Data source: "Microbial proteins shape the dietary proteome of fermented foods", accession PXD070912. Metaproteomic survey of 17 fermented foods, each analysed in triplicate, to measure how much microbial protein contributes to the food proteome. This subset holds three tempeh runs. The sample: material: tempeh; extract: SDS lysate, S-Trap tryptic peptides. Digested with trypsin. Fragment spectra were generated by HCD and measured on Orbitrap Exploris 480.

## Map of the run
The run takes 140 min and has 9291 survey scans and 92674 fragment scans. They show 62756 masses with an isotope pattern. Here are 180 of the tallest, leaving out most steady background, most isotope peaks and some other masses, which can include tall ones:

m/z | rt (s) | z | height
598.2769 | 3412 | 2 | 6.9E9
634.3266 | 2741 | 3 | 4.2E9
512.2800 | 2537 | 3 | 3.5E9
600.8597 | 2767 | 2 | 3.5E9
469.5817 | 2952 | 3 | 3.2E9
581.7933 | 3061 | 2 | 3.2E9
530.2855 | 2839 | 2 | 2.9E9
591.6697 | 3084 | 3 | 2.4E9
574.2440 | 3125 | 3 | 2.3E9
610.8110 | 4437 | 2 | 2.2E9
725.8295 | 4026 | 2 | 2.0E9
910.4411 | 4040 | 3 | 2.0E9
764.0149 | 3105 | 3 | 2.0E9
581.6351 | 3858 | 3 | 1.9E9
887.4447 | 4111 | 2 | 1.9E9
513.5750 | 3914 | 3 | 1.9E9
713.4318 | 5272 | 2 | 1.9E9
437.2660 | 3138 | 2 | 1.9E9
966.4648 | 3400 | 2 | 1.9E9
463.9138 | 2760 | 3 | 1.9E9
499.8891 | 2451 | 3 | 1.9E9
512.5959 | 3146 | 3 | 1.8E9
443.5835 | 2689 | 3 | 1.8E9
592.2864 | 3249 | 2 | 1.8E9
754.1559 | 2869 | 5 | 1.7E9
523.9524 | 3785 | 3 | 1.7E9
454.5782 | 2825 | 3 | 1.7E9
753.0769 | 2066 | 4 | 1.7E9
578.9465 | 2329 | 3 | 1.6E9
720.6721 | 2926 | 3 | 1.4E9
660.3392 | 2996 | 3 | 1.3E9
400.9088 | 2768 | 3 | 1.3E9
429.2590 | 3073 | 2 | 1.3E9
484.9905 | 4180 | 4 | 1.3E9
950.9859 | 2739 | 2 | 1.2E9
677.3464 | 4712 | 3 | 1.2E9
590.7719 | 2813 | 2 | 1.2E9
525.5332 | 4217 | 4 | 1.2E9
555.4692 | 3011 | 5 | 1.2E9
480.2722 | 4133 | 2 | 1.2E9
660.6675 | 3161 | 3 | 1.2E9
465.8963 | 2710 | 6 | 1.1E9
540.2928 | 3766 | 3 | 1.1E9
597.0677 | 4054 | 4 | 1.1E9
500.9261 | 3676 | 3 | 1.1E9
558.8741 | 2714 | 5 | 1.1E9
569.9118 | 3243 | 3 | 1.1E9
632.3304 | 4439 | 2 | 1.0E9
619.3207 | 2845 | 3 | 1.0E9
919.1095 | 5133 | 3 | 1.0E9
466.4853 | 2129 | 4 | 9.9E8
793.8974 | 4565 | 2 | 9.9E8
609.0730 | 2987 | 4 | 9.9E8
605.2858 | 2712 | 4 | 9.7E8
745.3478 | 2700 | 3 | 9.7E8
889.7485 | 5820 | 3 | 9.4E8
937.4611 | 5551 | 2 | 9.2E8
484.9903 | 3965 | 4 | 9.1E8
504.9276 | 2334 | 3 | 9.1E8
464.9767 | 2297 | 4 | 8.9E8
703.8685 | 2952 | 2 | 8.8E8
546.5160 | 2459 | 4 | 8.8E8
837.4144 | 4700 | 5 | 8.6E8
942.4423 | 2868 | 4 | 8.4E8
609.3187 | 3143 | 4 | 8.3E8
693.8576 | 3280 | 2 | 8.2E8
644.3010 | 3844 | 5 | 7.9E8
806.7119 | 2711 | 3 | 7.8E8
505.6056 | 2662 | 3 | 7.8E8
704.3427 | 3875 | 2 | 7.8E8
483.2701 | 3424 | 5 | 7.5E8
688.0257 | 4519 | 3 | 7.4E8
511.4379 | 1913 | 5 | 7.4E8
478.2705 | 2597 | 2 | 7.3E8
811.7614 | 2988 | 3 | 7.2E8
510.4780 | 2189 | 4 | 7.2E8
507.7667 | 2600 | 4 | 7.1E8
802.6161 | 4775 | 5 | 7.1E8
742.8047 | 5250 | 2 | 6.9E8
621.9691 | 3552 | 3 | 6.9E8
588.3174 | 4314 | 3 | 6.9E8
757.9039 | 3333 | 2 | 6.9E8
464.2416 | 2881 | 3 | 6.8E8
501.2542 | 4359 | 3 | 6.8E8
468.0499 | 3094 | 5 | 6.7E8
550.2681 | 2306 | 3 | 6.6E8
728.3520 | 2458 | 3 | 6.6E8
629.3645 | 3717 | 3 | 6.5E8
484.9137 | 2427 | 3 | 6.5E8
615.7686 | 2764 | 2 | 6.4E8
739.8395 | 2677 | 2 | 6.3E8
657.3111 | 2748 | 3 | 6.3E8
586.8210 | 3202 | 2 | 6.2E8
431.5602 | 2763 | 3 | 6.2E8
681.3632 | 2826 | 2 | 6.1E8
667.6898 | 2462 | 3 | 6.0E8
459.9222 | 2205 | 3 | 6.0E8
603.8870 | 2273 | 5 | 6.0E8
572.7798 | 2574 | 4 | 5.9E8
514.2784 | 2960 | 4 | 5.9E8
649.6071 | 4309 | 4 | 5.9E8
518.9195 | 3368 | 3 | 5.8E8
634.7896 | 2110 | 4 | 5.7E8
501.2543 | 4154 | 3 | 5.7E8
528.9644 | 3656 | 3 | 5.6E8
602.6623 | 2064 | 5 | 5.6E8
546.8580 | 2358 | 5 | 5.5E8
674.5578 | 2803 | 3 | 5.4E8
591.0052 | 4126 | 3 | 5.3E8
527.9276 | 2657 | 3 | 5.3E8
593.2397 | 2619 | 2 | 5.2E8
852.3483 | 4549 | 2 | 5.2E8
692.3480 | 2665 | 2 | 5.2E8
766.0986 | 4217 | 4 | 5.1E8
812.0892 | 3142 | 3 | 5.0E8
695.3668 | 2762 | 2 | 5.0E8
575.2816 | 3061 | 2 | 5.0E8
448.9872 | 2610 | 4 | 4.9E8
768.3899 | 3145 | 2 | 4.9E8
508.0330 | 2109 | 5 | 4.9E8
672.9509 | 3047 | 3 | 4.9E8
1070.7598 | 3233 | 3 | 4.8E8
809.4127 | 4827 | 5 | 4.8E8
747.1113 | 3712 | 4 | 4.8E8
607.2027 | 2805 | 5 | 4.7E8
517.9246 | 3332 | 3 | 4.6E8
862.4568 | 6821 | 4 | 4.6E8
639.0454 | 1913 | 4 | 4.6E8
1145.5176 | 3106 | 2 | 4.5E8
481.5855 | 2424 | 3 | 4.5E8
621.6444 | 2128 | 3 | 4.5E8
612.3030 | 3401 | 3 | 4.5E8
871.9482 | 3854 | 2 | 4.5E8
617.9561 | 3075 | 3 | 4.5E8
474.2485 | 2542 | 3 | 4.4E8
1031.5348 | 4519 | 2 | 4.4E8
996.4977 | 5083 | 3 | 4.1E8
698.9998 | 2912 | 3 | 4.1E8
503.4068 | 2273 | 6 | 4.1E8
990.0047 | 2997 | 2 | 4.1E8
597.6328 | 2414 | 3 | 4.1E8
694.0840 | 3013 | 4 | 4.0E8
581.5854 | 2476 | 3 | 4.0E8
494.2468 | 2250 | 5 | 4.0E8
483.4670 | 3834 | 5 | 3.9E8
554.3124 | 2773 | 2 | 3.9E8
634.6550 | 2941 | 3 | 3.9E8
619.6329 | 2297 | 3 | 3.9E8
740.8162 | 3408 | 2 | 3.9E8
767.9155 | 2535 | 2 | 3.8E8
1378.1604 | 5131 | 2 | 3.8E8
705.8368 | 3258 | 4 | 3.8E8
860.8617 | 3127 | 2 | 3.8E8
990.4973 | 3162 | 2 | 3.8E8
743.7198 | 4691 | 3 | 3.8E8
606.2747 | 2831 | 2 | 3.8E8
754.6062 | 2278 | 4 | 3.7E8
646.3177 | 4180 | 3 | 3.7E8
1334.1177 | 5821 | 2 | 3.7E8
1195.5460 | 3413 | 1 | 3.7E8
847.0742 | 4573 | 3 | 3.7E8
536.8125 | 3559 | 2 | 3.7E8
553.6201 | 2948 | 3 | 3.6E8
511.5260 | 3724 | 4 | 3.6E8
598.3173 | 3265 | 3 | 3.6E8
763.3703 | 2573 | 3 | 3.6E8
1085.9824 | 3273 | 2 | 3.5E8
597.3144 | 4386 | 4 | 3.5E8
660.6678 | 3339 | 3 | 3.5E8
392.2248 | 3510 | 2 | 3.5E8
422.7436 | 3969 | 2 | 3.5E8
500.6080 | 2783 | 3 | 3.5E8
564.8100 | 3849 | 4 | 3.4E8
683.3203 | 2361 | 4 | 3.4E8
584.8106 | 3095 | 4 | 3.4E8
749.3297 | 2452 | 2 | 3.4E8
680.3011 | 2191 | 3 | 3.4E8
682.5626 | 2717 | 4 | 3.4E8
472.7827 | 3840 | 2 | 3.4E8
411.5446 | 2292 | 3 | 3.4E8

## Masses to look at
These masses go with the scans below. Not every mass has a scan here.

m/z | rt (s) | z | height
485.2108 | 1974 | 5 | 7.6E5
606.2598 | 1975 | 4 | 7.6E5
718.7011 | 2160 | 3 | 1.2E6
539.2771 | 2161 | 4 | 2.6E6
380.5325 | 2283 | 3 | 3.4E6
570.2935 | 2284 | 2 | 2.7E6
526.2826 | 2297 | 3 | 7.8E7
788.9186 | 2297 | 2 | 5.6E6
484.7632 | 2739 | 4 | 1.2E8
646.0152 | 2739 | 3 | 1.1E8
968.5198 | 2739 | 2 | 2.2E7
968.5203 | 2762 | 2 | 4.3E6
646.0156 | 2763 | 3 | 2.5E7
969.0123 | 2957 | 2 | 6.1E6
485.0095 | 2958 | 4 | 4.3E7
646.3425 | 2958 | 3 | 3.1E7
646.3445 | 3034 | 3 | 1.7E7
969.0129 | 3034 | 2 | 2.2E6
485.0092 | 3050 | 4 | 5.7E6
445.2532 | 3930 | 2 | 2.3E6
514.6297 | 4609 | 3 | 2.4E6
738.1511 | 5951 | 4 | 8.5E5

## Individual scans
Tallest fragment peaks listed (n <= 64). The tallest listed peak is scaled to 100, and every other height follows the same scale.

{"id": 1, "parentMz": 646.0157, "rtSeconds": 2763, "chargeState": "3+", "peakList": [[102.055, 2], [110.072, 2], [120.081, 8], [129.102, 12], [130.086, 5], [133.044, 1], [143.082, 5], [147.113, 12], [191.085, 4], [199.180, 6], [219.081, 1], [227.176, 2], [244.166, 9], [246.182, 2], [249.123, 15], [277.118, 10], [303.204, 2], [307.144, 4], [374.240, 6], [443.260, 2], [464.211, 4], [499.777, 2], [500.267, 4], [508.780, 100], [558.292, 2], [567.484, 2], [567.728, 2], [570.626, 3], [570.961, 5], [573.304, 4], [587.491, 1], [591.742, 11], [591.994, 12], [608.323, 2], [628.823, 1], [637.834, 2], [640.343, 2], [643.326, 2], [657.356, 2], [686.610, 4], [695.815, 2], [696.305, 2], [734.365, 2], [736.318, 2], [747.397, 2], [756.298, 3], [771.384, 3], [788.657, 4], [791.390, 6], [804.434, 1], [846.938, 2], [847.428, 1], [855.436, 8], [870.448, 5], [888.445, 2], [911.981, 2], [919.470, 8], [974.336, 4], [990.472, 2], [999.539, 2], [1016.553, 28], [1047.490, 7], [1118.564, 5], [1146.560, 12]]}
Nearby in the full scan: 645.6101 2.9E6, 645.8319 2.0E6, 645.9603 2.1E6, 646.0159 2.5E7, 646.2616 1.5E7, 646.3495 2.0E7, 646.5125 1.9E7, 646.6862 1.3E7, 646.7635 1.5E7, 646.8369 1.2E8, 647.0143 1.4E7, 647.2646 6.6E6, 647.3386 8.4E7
Ion assignments:
102.055: imm E
120.081: imm F
129.102: y1-H2O
130.086: y1-NH3
147.113: y1
199.180: a2
227.176: b2
244.166: y2
443.260: y4
558.292: y5
570.626: y14(3+)
570.961: y14(3+) M+1
608.323: y15(3+)
640.343: b10(2+)
657.356: y6
734.365: y12(2+)
747.397: b12(2+)
791.390: y13(2+)
804.434: y7
846.938: b14(2+)
855.436: y14(2+)
911.981: y15(2+)
Possible identities:
* LLKNQRESYFVDAQPK (99%)

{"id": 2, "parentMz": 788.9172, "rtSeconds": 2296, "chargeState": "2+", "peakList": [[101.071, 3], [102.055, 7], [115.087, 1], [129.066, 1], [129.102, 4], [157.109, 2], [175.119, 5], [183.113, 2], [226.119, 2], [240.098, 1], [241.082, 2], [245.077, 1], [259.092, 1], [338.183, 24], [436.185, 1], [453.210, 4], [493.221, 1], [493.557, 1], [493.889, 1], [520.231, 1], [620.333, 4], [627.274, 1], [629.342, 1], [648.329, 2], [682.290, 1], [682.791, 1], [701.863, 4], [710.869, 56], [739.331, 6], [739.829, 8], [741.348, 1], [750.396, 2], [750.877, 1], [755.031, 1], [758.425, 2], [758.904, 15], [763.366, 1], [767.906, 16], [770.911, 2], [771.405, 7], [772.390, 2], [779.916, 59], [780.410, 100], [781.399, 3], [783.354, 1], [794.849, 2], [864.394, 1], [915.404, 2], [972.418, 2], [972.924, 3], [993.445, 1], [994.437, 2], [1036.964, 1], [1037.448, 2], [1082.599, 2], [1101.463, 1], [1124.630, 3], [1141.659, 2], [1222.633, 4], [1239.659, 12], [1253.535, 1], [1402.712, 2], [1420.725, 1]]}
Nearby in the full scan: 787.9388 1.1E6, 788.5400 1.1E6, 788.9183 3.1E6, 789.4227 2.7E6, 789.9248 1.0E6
Ion assignments:
101.071: imm Q
157.109: y1-H2O
175.119: y1
338.183: y2
436.185: y3-NH3
453.210: y3
620.333: b10(2+)
701.863: b11(2+)
710.869: y11(2+)
779.916: p-H2O(2+)
780.410: p-NH3(2+)
1124.630: b9
1222.633: b10-NH3
1239.659: b10
1402.712: b11
1420.725: y11
Possible identities:
* RSQQLQNLRDYR (90%)

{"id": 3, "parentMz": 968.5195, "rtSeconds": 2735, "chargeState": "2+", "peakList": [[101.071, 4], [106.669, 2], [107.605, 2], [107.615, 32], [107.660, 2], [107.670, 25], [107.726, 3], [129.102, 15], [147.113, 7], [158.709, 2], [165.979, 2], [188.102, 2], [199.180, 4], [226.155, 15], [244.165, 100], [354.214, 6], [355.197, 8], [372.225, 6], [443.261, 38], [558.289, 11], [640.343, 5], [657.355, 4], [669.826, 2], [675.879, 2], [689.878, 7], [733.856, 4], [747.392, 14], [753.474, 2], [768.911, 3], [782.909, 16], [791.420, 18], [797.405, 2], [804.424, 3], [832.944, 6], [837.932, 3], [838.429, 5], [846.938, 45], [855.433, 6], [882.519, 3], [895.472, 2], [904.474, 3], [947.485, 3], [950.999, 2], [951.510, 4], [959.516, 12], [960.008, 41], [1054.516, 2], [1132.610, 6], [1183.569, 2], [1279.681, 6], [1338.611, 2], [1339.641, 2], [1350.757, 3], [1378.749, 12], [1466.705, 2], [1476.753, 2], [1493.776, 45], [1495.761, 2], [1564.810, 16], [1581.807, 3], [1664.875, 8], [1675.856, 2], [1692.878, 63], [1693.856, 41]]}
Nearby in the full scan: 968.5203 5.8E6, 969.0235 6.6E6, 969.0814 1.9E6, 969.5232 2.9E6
Same neutral mass as scan 1, at another charge and at about the same time. Shared peaks include that scan's b14(2+), y1, y2, y4, y5, y6, y7 and y14(2+).
Ion assignments:
101.071: imm Q
129.102: y1-H2O
147.113: y1
199.180: a2
226.155: y2-H2O
244.165: y2
354.214: y3-H2O
355.197: y3-NH3
372.225: y3
443.261: y4
558.289: y5
640.343: b10(2+)
657.355: y6
689.878: b11(2+)
747.392: b12(2+)
753.474: b6
782.909: b13(2+)
804.424: y7
837.932: b14-H2O(2+)
838.429: b14-NH3(2+)
846.938: b14(2+)
855.433: y14(2+)
882.519: b7
895.472: b15(2+)
959.516: p-H2O(2+)
960.008: p-NH3(2+)
1054.516: y9
1132.610: b9
1183.569: y10
1279.681: b10
1350.757: a11
1378.749: b11
1476.753: b12-NH3
1493.776: b12
1564.810: b13
1664.875: a14
1675.856: b14-NH3
1692.878: b14
Possible identities:
* LLKNQRESYFVDAQPK (99%)

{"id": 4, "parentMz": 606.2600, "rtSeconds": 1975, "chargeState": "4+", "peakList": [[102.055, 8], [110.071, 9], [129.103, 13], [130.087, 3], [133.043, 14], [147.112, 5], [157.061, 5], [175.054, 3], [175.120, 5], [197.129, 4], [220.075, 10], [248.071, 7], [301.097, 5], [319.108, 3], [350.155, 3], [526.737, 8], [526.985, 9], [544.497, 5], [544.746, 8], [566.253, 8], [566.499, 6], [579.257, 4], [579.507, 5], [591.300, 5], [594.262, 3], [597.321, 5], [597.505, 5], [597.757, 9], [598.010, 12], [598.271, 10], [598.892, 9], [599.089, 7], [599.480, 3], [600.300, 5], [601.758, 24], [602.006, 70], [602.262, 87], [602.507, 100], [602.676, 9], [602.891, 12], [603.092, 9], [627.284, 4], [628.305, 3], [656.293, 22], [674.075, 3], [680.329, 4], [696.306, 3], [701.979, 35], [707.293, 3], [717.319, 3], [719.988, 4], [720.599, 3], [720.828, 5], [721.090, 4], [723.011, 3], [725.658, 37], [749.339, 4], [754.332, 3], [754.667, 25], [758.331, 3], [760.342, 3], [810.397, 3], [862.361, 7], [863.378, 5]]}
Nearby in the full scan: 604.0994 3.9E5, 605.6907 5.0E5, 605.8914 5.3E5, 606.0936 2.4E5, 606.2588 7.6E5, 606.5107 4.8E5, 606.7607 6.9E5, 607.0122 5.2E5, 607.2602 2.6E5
Ion assignments:
110.071: imm H
133.043: a1
175.120: y1
220.075: a2
248.071: b2
301.097: b3-H2O
319.108: b3
350.155: b6(2+)
526.737: y17(4+)
526.985: y17(4+) M+1
544.497: y18(4+)
544.746: y18(4+) M+1
566.253: y19(4+)
566.499: y19(4+) M+1
601.758: p-H2O(4+)
602.006: p-NH3(4+)
602.262: p-NH3(4+) M+1
627.284: y15(3+)
656.293: y16(3+)
701.979: y17(3+)
707.293: y11(2+)
725.658: y18(3+)
754.667: y19(3+)
862.361: y14(2+)
Possible identities:
* C[+57.0215]SAHSRPNVC[+57.0215]NRAC[+57.0215]GTC[+57.0215]C[+57.0215]VR (90%)

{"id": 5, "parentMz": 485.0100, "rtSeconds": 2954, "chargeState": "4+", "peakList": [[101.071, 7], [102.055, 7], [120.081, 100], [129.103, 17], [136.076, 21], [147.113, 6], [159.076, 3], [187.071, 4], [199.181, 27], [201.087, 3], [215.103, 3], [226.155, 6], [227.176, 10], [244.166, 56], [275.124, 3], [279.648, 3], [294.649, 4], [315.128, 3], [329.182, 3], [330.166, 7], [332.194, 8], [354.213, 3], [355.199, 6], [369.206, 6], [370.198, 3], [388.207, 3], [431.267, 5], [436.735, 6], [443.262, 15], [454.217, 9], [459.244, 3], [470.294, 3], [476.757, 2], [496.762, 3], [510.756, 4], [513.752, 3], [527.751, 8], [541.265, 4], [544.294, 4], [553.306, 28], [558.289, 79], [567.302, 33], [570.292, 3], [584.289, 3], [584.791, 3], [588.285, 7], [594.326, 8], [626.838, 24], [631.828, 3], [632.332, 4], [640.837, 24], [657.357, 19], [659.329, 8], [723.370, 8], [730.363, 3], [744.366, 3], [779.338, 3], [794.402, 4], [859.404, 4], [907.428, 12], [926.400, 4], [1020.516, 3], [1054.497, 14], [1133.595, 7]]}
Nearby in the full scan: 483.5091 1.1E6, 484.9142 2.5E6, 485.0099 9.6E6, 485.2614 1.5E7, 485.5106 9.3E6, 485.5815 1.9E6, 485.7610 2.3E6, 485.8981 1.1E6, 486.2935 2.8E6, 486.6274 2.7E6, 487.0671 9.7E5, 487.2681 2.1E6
Against scan 1, this peptide measures about 0.99 Da heavier. Recurring here: scan 1's b2, y1, y2, y4, y5 and y6. Moved by the same mass, divided by the ion's charge: that scan's b10(2+) to 640.837.
Ion assignments:
101.071: imm Q
102.055: imm E
120.081: imm F
129.103: y1-H2O
136.076: imm Y
147.113: y1
159.076: DA-CO internal
187.071: DA internal
199.181: a2
215.103: VD internal
226.155: y2-H2O
227.176: b2
244.166: y2
279.648: y5(2+)
315.128: DAQ internal
329.182: y6(2+)
354.213: y3-H2O
355.199: y3-NH3
443.262: y4
470.294: b4
541.265: y5-NH3
558.289: y5
567.302: b9(2+)
631.828: b10-H2O(2+)
632.332: b10-H2O(2+) M+1
640.837: b10(2+)
657.357: y6
1133.595: b9
Possible identities:
* LLKN[+0.9840]QRESYFVDAQPK (85%)
* LLKNQ[+0.9840]RESYFVDAQPK (10%)
These differ only in where the modification sits.

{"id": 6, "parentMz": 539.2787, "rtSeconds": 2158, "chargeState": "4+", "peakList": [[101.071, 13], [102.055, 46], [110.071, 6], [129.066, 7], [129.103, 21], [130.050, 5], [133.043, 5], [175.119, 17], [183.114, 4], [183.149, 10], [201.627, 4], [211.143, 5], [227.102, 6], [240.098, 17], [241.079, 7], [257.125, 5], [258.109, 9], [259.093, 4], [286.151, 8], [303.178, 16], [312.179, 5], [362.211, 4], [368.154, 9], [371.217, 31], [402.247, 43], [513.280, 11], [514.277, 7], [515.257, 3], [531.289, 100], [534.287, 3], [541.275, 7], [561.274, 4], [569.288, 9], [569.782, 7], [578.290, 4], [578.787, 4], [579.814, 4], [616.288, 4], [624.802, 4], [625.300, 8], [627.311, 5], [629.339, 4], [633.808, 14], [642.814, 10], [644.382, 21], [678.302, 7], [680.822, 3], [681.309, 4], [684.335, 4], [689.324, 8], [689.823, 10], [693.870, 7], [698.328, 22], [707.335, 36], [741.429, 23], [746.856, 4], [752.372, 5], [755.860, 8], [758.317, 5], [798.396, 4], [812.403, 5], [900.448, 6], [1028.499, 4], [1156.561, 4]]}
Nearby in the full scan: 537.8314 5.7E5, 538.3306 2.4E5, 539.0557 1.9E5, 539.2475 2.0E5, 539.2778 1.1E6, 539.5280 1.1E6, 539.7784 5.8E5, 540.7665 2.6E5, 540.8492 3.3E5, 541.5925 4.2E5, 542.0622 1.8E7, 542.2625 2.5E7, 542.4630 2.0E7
Ion assignments:
101.071: imm Q
102.055: a1
175.119: y1
183.149: PL-CO internal
201.627: y3(2+)
211.143: PL internal
227.102: EP internal
240.098: b2-H2O
257.125: QQ internal
258.109: b2
259.093: EE internal
286.151: y2-NH3
303.178: y2
362.211: y6-H2O(2+)
368.154: b3-H2O
371.217: y6(2+)
402.247: y3
513.280: y4-H2O
531.289: y4
569.288: b9-H2O(2+)
569.782: b9-NH3(2+)
578.290: b9(2+)
578.787: b9(2+) M+1
625.300: b5-NH3
633.808: b10-H2O(2+)
642.814: b10(2+)
698.328: b11-H2O(2+)
707.335: b11(2+)
741.429: y6
746.856: b12-H2O(2+)
752.372: b6-H2O
755.860: b12(2+)
812.403: b13(2+)
Possible identities:
* EQQQKQKQEEEPLEVQR (99%)

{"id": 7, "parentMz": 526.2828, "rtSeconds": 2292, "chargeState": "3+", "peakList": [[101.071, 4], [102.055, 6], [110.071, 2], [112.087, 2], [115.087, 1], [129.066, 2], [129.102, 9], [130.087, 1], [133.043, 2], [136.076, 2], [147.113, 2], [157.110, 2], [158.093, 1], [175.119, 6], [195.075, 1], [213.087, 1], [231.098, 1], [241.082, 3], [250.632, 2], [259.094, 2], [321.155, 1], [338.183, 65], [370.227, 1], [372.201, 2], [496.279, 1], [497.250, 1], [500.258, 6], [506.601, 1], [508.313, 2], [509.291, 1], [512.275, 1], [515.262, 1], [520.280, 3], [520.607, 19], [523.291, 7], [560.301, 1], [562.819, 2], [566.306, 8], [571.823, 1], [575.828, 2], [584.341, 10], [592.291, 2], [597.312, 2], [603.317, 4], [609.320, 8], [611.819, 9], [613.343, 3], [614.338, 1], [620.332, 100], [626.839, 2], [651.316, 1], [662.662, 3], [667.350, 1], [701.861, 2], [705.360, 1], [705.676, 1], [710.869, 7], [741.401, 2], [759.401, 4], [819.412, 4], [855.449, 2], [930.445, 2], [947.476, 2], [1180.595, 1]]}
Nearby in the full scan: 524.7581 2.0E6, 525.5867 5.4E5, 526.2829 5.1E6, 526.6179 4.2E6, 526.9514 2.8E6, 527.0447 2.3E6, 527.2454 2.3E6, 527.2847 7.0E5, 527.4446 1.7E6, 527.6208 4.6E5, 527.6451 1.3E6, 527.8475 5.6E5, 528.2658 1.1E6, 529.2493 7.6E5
The same neutral mass as scan 2, at another charge and at about the same time. The peaks in common include that scan's b10(2+), b11(2+), y1, y2 and y11(2+).
Ion assignments:
101.071: imm Q
112.087: imm R-NH3
136.076: imm Y
157.110: y1-H2O
158.093: y1-NH3
175.119: y1
250.632: b4(2+)
321.155: y2-NH3
338.183: y2
372.201: b3
500.258: b4
520.280: p-H2O(3+)
520.607: p-NH3(3+)
562.819: b9(2+)
592.291: y4-NH3
603.317: y9(2+)
611.819: b10-NH3(2+)
613.343: b5
620.332: b10(2+)
667.350: y10(2+)
701.861: b11(2+)
710.869: y11(2+)
741.401: b6
819.412: y6-NH3
855.449: b7
947.476: y7-NH3
Possible identities:
* RSQQLQNLRDYR (99%)

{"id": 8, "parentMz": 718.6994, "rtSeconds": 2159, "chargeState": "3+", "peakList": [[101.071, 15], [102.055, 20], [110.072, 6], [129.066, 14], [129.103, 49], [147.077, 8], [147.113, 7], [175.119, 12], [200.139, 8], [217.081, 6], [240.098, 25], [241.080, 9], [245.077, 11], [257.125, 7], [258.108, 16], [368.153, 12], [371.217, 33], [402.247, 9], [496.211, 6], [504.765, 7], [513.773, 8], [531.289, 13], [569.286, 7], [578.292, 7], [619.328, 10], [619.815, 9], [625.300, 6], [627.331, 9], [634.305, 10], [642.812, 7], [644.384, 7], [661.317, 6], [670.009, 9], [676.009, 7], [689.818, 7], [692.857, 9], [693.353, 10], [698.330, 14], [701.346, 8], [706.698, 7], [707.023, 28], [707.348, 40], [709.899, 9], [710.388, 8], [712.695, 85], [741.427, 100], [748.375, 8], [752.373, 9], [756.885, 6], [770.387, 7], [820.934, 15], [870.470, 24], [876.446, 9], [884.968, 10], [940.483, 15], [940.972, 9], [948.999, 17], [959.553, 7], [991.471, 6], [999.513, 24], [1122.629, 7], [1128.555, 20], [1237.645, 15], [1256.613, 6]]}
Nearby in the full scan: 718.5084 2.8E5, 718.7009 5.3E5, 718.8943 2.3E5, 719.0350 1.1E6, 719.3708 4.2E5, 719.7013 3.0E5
Same neutral mass as scan 6, in a different charge state and at about the same time. Shared peaks include scan 6's b2, b9(2+), b10(2+), y1, y3, y4, y6 and y6(2+).
Ion assignments:
101.071: imm Q
102.055: a1
175.119: y1
240.098: b2-H2O
241.080: b2-NH3
257.125: QQ internal
258.108: b2
368.153: b3-H2O
371.217: y6(2+)
402.247: y3
496.211: b4-H2O
504.765: b8-H2O(2+)
513.773: b8(2+)
531.289: y4
569.286: b9-H2O(2+)
578.292: b9(2+)
625.300: b5-NH3
634.305: b10-NH3(2+)
642.812: b10(2+)
692.857: y11(2+)
693.353: y11(2+) M+1
698.330: b11-H2O(2+)
712.695: p-H2O(3+)
741.427: y6
748.375: y12-NH3(2+)
752.373: b6-H2O
756.885: y12(2+)
770.387: b6
820.934: y13(2+)
870.470: y7
876.446: y14-NH3(2+)
884.968: y14(2+)
940.483: y15-NH3(2+)
948.999: y15(2+)
999.513: y8
1128.555: y9
1256.613: y10
Possible identities:
* EQQQKQKQEEEPLEVQR (99%)

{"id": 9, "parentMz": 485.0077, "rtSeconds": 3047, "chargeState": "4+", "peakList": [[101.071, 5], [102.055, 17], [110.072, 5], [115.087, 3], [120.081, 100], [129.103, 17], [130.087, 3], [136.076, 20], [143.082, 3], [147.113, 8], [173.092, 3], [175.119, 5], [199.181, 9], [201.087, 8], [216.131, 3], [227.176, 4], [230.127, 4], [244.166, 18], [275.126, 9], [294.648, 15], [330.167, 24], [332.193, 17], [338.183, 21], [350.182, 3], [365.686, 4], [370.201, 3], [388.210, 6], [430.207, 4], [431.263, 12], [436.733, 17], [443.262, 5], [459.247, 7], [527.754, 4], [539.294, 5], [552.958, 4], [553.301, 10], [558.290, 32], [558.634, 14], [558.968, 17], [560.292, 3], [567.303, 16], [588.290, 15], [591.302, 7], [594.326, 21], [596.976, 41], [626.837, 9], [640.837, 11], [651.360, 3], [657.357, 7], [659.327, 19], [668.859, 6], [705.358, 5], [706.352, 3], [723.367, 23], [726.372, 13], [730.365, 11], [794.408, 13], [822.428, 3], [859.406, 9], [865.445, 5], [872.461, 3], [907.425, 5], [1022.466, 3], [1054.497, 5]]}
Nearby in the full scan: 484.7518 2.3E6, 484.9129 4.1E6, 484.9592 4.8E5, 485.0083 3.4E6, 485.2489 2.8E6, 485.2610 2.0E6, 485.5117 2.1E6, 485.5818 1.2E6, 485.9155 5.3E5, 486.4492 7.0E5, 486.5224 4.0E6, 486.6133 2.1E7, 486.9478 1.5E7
The same precursor as scan 5, but 2 min later. Shared peaks include scan 5's b2, b9(2+), b10(2+), y1, y2, y4, y5 and y6.
Ion assignments:
101.071: imm Q
102.055: imm E
120.081: imm F
129.103: y1-H2O
130.087: y1-NH3
136.076: imm Y
147.113: y1
199.181: a2
227.176: b2
244.166: y2
443.262: y4
558.290: y5
567.303: b9(2+)
640.837: b10(2+)
657.357: y6
Possible identities:
* LLKN[+0.9840]QRESYFVDAQPK (65%)
* LLKNQ[+0.9840]RESYFVDAQPK (20%)
These differ only in where the modification sits.

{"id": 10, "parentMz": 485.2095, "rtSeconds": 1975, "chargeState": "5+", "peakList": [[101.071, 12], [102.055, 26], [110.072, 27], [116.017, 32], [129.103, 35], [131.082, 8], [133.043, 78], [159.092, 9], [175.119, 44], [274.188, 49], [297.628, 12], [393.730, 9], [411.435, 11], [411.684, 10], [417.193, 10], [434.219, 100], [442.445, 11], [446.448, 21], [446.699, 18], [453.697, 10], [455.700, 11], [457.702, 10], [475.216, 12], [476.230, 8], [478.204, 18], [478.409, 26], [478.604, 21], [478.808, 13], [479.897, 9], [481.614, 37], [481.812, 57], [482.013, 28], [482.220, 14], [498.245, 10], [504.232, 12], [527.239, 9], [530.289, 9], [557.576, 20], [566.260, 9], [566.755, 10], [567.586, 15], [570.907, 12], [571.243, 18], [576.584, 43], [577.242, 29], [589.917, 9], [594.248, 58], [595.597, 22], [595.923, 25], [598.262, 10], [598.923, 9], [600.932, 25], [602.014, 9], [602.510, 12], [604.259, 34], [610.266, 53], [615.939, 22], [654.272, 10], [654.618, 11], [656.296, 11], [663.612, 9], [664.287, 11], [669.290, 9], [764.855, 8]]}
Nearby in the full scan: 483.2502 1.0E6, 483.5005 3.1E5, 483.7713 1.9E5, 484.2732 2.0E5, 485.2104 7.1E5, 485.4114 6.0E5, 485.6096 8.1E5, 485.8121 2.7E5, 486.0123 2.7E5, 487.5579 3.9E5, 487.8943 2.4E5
Ion assignments:
110.072: imm H
133.043: a1
175.119: y1
274.188: y2
297.628: y4(2+)
417.193: y3-NH3
434.219: y3
446.699: b8-H2O(2+)
455.700: b8(2+)
481.614: p-H2O(5+)
481.812: p-NH3(5+)
482.013: p-NH3(5+) M+1
504.232: b13(3+)
557.576: b14(3+)
576.584: b15(3+)
594.248: y4
610.266: b16(3+)
656.296: y16(3+)
663.612: b17(3+)
Possible identities:
* C[+57.0215]SAHSRPNVC[+57.0215]NRAC[+57.0215]GTC[+57.0215]C[+57.0215]VR (90%)

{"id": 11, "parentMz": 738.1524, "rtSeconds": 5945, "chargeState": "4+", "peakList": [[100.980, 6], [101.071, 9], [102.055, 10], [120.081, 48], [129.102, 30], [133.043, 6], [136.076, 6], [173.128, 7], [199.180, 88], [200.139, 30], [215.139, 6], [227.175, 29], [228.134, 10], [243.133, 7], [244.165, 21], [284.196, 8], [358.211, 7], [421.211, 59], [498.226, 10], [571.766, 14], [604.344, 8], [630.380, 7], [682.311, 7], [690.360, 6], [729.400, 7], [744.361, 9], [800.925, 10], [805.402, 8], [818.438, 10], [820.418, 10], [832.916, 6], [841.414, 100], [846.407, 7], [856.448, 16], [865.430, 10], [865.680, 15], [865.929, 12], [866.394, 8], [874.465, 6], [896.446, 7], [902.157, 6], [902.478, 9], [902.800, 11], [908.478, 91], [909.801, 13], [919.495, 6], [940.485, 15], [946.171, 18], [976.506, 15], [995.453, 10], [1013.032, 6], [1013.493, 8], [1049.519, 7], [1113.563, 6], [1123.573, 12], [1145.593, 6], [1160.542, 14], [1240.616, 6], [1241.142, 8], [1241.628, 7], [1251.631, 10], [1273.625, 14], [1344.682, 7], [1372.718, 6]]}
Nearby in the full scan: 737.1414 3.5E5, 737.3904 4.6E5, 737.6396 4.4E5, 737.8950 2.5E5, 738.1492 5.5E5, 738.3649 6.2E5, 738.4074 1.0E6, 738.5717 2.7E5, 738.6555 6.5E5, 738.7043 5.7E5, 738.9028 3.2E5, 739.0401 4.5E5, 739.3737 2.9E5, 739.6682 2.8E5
Ion assignments:
101.071: imm Q
102.055: imm E
120.081: imm F
129.102: y1-H2O
199.180: a2
200.139: AK internal
215.139: LT internal
227.175: b2
244.165: y2
284.196: b3
358.211: y3
604.344: y5
690.360: y12(2+)
820.418: y7
856.448: y22(3+)
902.800: b24(3+)
908.478: y24(3+)
919.495: y8
946.171: y25(3+)
976.506: y9
1113.563: y19(2+)
1123.573: y10
1251.631: y11
Possible identities:
* IIGVDLLTNRFEQAKQFGVTDFVNPK (99%)

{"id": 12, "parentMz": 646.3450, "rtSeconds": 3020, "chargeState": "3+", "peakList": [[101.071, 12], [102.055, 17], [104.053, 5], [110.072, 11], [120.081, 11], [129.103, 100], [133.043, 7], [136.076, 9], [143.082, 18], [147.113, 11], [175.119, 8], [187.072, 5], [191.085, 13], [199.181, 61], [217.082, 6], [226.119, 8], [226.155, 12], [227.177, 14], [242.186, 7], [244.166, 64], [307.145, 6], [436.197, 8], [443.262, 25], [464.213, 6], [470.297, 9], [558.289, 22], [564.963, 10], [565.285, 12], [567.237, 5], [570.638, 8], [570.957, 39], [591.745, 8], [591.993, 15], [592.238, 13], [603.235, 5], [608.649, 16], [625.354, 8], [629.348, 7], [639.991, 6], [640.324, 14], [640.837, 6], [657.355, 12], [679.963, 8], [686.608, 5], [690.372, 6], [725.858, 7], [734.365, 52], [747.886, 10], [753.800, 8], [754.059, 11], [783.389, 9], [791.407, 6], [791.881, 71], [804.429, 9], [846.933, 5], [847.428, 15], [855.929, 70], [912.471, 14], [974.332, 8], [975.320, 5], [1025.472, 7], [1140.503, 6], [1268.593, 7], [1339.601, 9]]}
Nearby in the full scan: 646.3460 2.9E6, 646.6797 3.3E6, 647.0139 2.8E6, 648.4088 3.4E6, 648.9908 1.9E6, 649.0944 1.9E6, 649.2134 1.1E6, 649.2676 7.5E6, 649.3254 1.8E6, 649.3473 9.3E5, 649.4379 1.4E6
The same neutral mass as scan 5, at another charge. The peaks in common include that scan's b2, b4, b10(2+), y1, y2, y4, y5 and y6.
Ion assignments:
101.071: imm Q
102.055: imm E
120.081: imm F
129.103: y1-H2O
136.076: imm Y
147.113: y1
187.072: DA internal
199.181: a2
217.082: ES internal
226.119: QP internal
226.155: y2-H2O
227.177: b2
242.186: LK internal
244.166: y2
443.262: y4
470.297: b4
558.289: y5
570.957: y14(3+)
608.649: y15(3+)
640.324: y6-NH3
640.837: b10(2+)
657.355: y6
690.372: b11(2+)
725.858: y12-NH3(2+)
734.365: y12(2+)
747.886: b12(2+)
791.881: y13(2+)
804.429: y7
847.428: b14(2+)
855.929: y14(2+)
912.471: y15(2+)
Possible identities:
* LLKN[+0.9840]QRESYFVDAQPK (99%)

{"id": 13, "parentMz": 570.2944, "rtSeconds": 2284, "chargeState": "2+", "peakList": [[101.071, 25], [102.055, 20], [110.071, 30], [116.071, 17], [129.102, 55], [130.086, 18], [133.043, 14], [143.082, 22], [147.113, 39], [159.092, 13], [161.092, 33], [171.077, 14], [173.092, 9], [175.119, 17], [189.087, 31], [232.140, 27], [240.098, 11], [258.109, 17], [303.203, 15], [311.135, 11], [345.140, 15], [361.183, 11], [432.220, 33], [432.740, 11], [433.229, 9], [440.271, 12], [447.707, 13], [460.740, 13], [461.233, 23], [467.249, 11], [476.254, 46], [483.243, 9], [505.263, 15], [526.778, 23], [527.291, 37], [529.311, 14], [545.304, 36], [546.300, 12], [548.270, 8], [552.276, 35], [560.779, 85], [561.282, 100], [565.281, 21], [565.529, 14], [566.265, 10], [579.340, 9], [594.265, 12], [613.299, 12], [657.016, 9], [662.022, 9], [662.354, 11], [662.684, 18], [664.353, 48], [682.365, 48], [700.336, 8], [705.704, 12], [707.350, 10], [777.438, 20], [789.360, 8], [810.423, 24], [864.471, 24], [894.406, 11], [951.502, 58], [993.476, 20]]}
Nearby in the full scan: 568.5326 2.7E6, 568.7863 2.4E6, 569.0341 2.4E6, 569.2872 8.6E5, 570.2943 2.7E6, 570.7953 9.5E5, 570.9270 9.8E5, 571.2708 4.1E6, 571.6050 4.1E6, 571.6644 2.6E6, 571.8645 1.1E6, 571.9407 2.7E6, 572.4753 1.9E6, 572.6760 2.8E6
Ion assignments:
110.071: imm H
129.102: y1-H2O
130.086: y1-NH3
147.113: y1
161.092: a2
171.077: b2-H2O
189.087: b2
258.109: b3-H2O
303.203: y3
345.140: b4-H2O
432.740: y8(2+)
447.707: b9(2+)
467.249: y9-H2O(2+)
476.254: y9(2+)
526.778: y10(2+)
527.291: y5
613.299: b6
664.353: y6
777.438: y7
864.471: y8
894.406: b9
951.502: y9
993.476: b10
Possible identities:
* STSSLHSHGVK (99%)

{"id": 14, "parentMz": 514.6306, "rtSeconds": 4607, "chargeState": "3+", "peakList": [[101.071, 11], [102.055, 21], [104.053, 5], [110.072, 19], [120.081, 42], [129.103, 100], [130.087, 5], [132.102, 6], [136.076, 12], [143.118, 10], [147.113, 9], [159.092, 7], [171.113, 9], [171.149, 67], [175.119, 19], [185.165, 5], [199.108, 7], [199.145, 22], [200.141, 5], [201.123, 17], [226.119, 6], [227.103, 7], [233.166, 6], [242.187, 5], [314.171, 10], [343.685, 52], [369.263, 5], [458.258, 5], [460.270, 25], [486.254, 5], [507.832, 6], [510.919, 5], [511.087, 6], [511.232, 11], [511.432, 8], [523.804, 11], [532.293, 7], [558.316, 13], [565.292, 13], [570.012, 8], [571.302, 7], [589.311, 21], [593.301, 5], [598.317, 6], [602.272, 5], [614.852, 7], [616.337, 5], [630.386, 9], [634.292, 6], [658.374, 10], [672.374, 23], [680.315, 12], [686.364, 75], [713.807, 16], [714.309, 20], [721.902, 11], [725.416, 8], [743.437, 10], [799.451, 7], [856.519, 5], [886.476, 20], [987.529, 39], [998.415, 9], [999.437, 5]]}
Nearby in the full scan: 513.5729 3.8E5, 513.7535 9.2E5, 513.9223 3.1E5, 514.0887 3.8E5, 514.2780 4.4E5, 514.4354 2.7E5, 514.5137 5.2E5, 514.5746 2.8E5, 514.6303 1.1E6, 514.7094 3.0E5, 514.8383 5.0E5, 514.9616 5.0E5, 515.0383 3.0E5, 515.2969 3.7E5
Ion assignments:
102.055: imm E
159.092: imm W
171.149: a2
175.119: y1
199.108: PE-CO internal
199.145: b2
201.123: SL internal
227.103: PE internal
242.187: LK internal
314.171: b3
343.685: y5(2+)
460.270: y3
558.316: y9(2+)
571.302: y4-H2O
589.311: y4
614.852: y10(2+)
672.374: y11(2+)
686.364: y5
721.902: y12(2+)
725.416: b7-H2O
743.437: b7
799.451: y6
856.519: b8
886.476: y7
987.529: y8
Possible identities:
* VVDLKTSLPEWVR (99%)

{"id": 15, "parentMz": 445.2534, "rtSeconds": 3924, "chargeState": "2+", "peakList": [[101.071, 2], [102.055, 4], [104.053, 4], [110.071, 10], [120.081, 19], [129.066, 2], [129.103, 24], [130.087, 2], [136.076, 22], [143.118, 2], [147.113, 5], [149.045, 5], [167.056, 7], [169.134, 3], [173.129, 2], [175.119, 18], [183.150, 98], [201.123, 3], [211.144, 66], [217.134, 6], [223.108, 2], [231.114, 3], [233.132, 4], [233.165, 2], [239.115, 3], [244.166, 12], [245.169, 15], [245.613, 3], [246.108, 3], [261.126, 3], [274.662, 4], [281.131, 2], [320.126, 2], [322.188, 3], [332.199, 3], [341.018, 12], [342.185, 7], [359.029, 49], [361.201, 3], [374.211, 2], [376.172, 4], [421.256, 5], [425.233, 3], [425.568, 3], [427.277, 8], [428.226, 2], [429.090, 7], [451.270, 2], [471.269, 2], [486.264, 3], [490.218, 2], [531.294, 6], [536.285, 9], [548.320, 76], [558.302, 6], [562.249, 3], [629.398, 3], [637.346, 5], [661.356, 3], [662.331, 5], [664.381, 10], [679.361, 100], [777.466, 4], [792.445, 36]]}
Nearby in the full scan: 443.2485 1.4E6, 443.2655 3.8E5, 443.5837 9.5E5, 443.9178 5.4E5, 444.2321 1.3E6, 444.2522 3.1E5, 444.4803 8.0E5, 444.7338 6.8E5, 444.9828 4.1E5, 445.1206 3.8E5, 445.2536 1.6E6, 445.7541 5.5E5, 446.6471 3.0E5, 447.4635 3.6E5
Ion assignments:
104.053: imm M
136.076: imm Y
175.119: y1
183.150: a2
211.144: b2
261.126: PY internal
274.662: y4(2+)
342.185: b3
374.211: PYL internal
451.270: y3
531.294: y4-NH3
548.320: y4
662.331: y5-NH3
679.361: y5
792.445: y6
Possible identities:
* PIMPYLR (98%)

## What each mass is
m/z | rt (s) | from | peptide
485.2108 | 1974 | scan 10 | C[+57.0215]SAHSRPNVC[+57.0215]NRAC[+57.0215]GTC[+57.0215]C[+57.0215]VR
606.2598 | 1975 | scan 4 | C[+57.0215]SAHSRPNVC[+57.0215]NRAC[+57.0215]GTC[+57.0215]C[+57.0215]VR
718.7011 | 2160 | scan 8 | EQQQKQKQEEEPLEVQR
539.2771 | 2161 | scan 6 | EQQQKQKQEEEPLEVQR
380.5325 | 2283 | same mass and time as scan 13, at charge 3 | STSSLHSHGVK
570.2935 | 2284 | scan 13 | STSSLHSHGVK
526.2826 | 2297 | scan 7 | RSQQLQNLRDYR
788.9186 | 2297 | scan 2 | RSQQLQNLRDYR
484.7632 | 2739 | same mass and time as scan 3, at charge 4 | LLKNQRESYFVDAQPK
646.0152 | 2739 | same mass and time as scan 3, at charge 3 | LLKNQRESYFVDAQPK
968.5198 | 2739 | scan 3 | LLKNQRESYFVDAQPK
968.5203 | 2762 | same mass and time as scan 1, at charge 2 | LLKNQRESYFVDAQPK
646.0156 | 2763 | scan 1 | LLKNQRESYFVDAQPK
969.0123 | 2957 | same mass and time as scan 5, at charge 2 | LLKN[+0.9840]QRESYFVDAQPK (site uncertain)
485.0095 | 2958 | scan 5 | LLKN[+0.9840]QRESYFVDAQPK (site uncertain)
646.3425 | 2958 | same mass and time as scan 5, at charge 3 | LLKN[+0.9840]QRESYFVDAQPK (site uncertain)
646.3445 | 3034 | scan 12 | LLKN[+0.9840]QRESYFVDAQPK
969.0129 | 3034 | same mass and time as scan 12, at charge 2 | LLKN[+0.9840]QRESYFVDAQPK
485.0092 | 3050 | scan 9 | LLKN[+0.9840]QRESYFVDAQPK (site uncertain)
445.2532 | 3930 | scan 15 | PIMPYLR
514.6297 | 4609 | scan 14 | VVDLKTSLPEWVR
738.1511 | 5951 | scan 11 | IIGVDLLTNRFEQAKQFGVTDFVNPK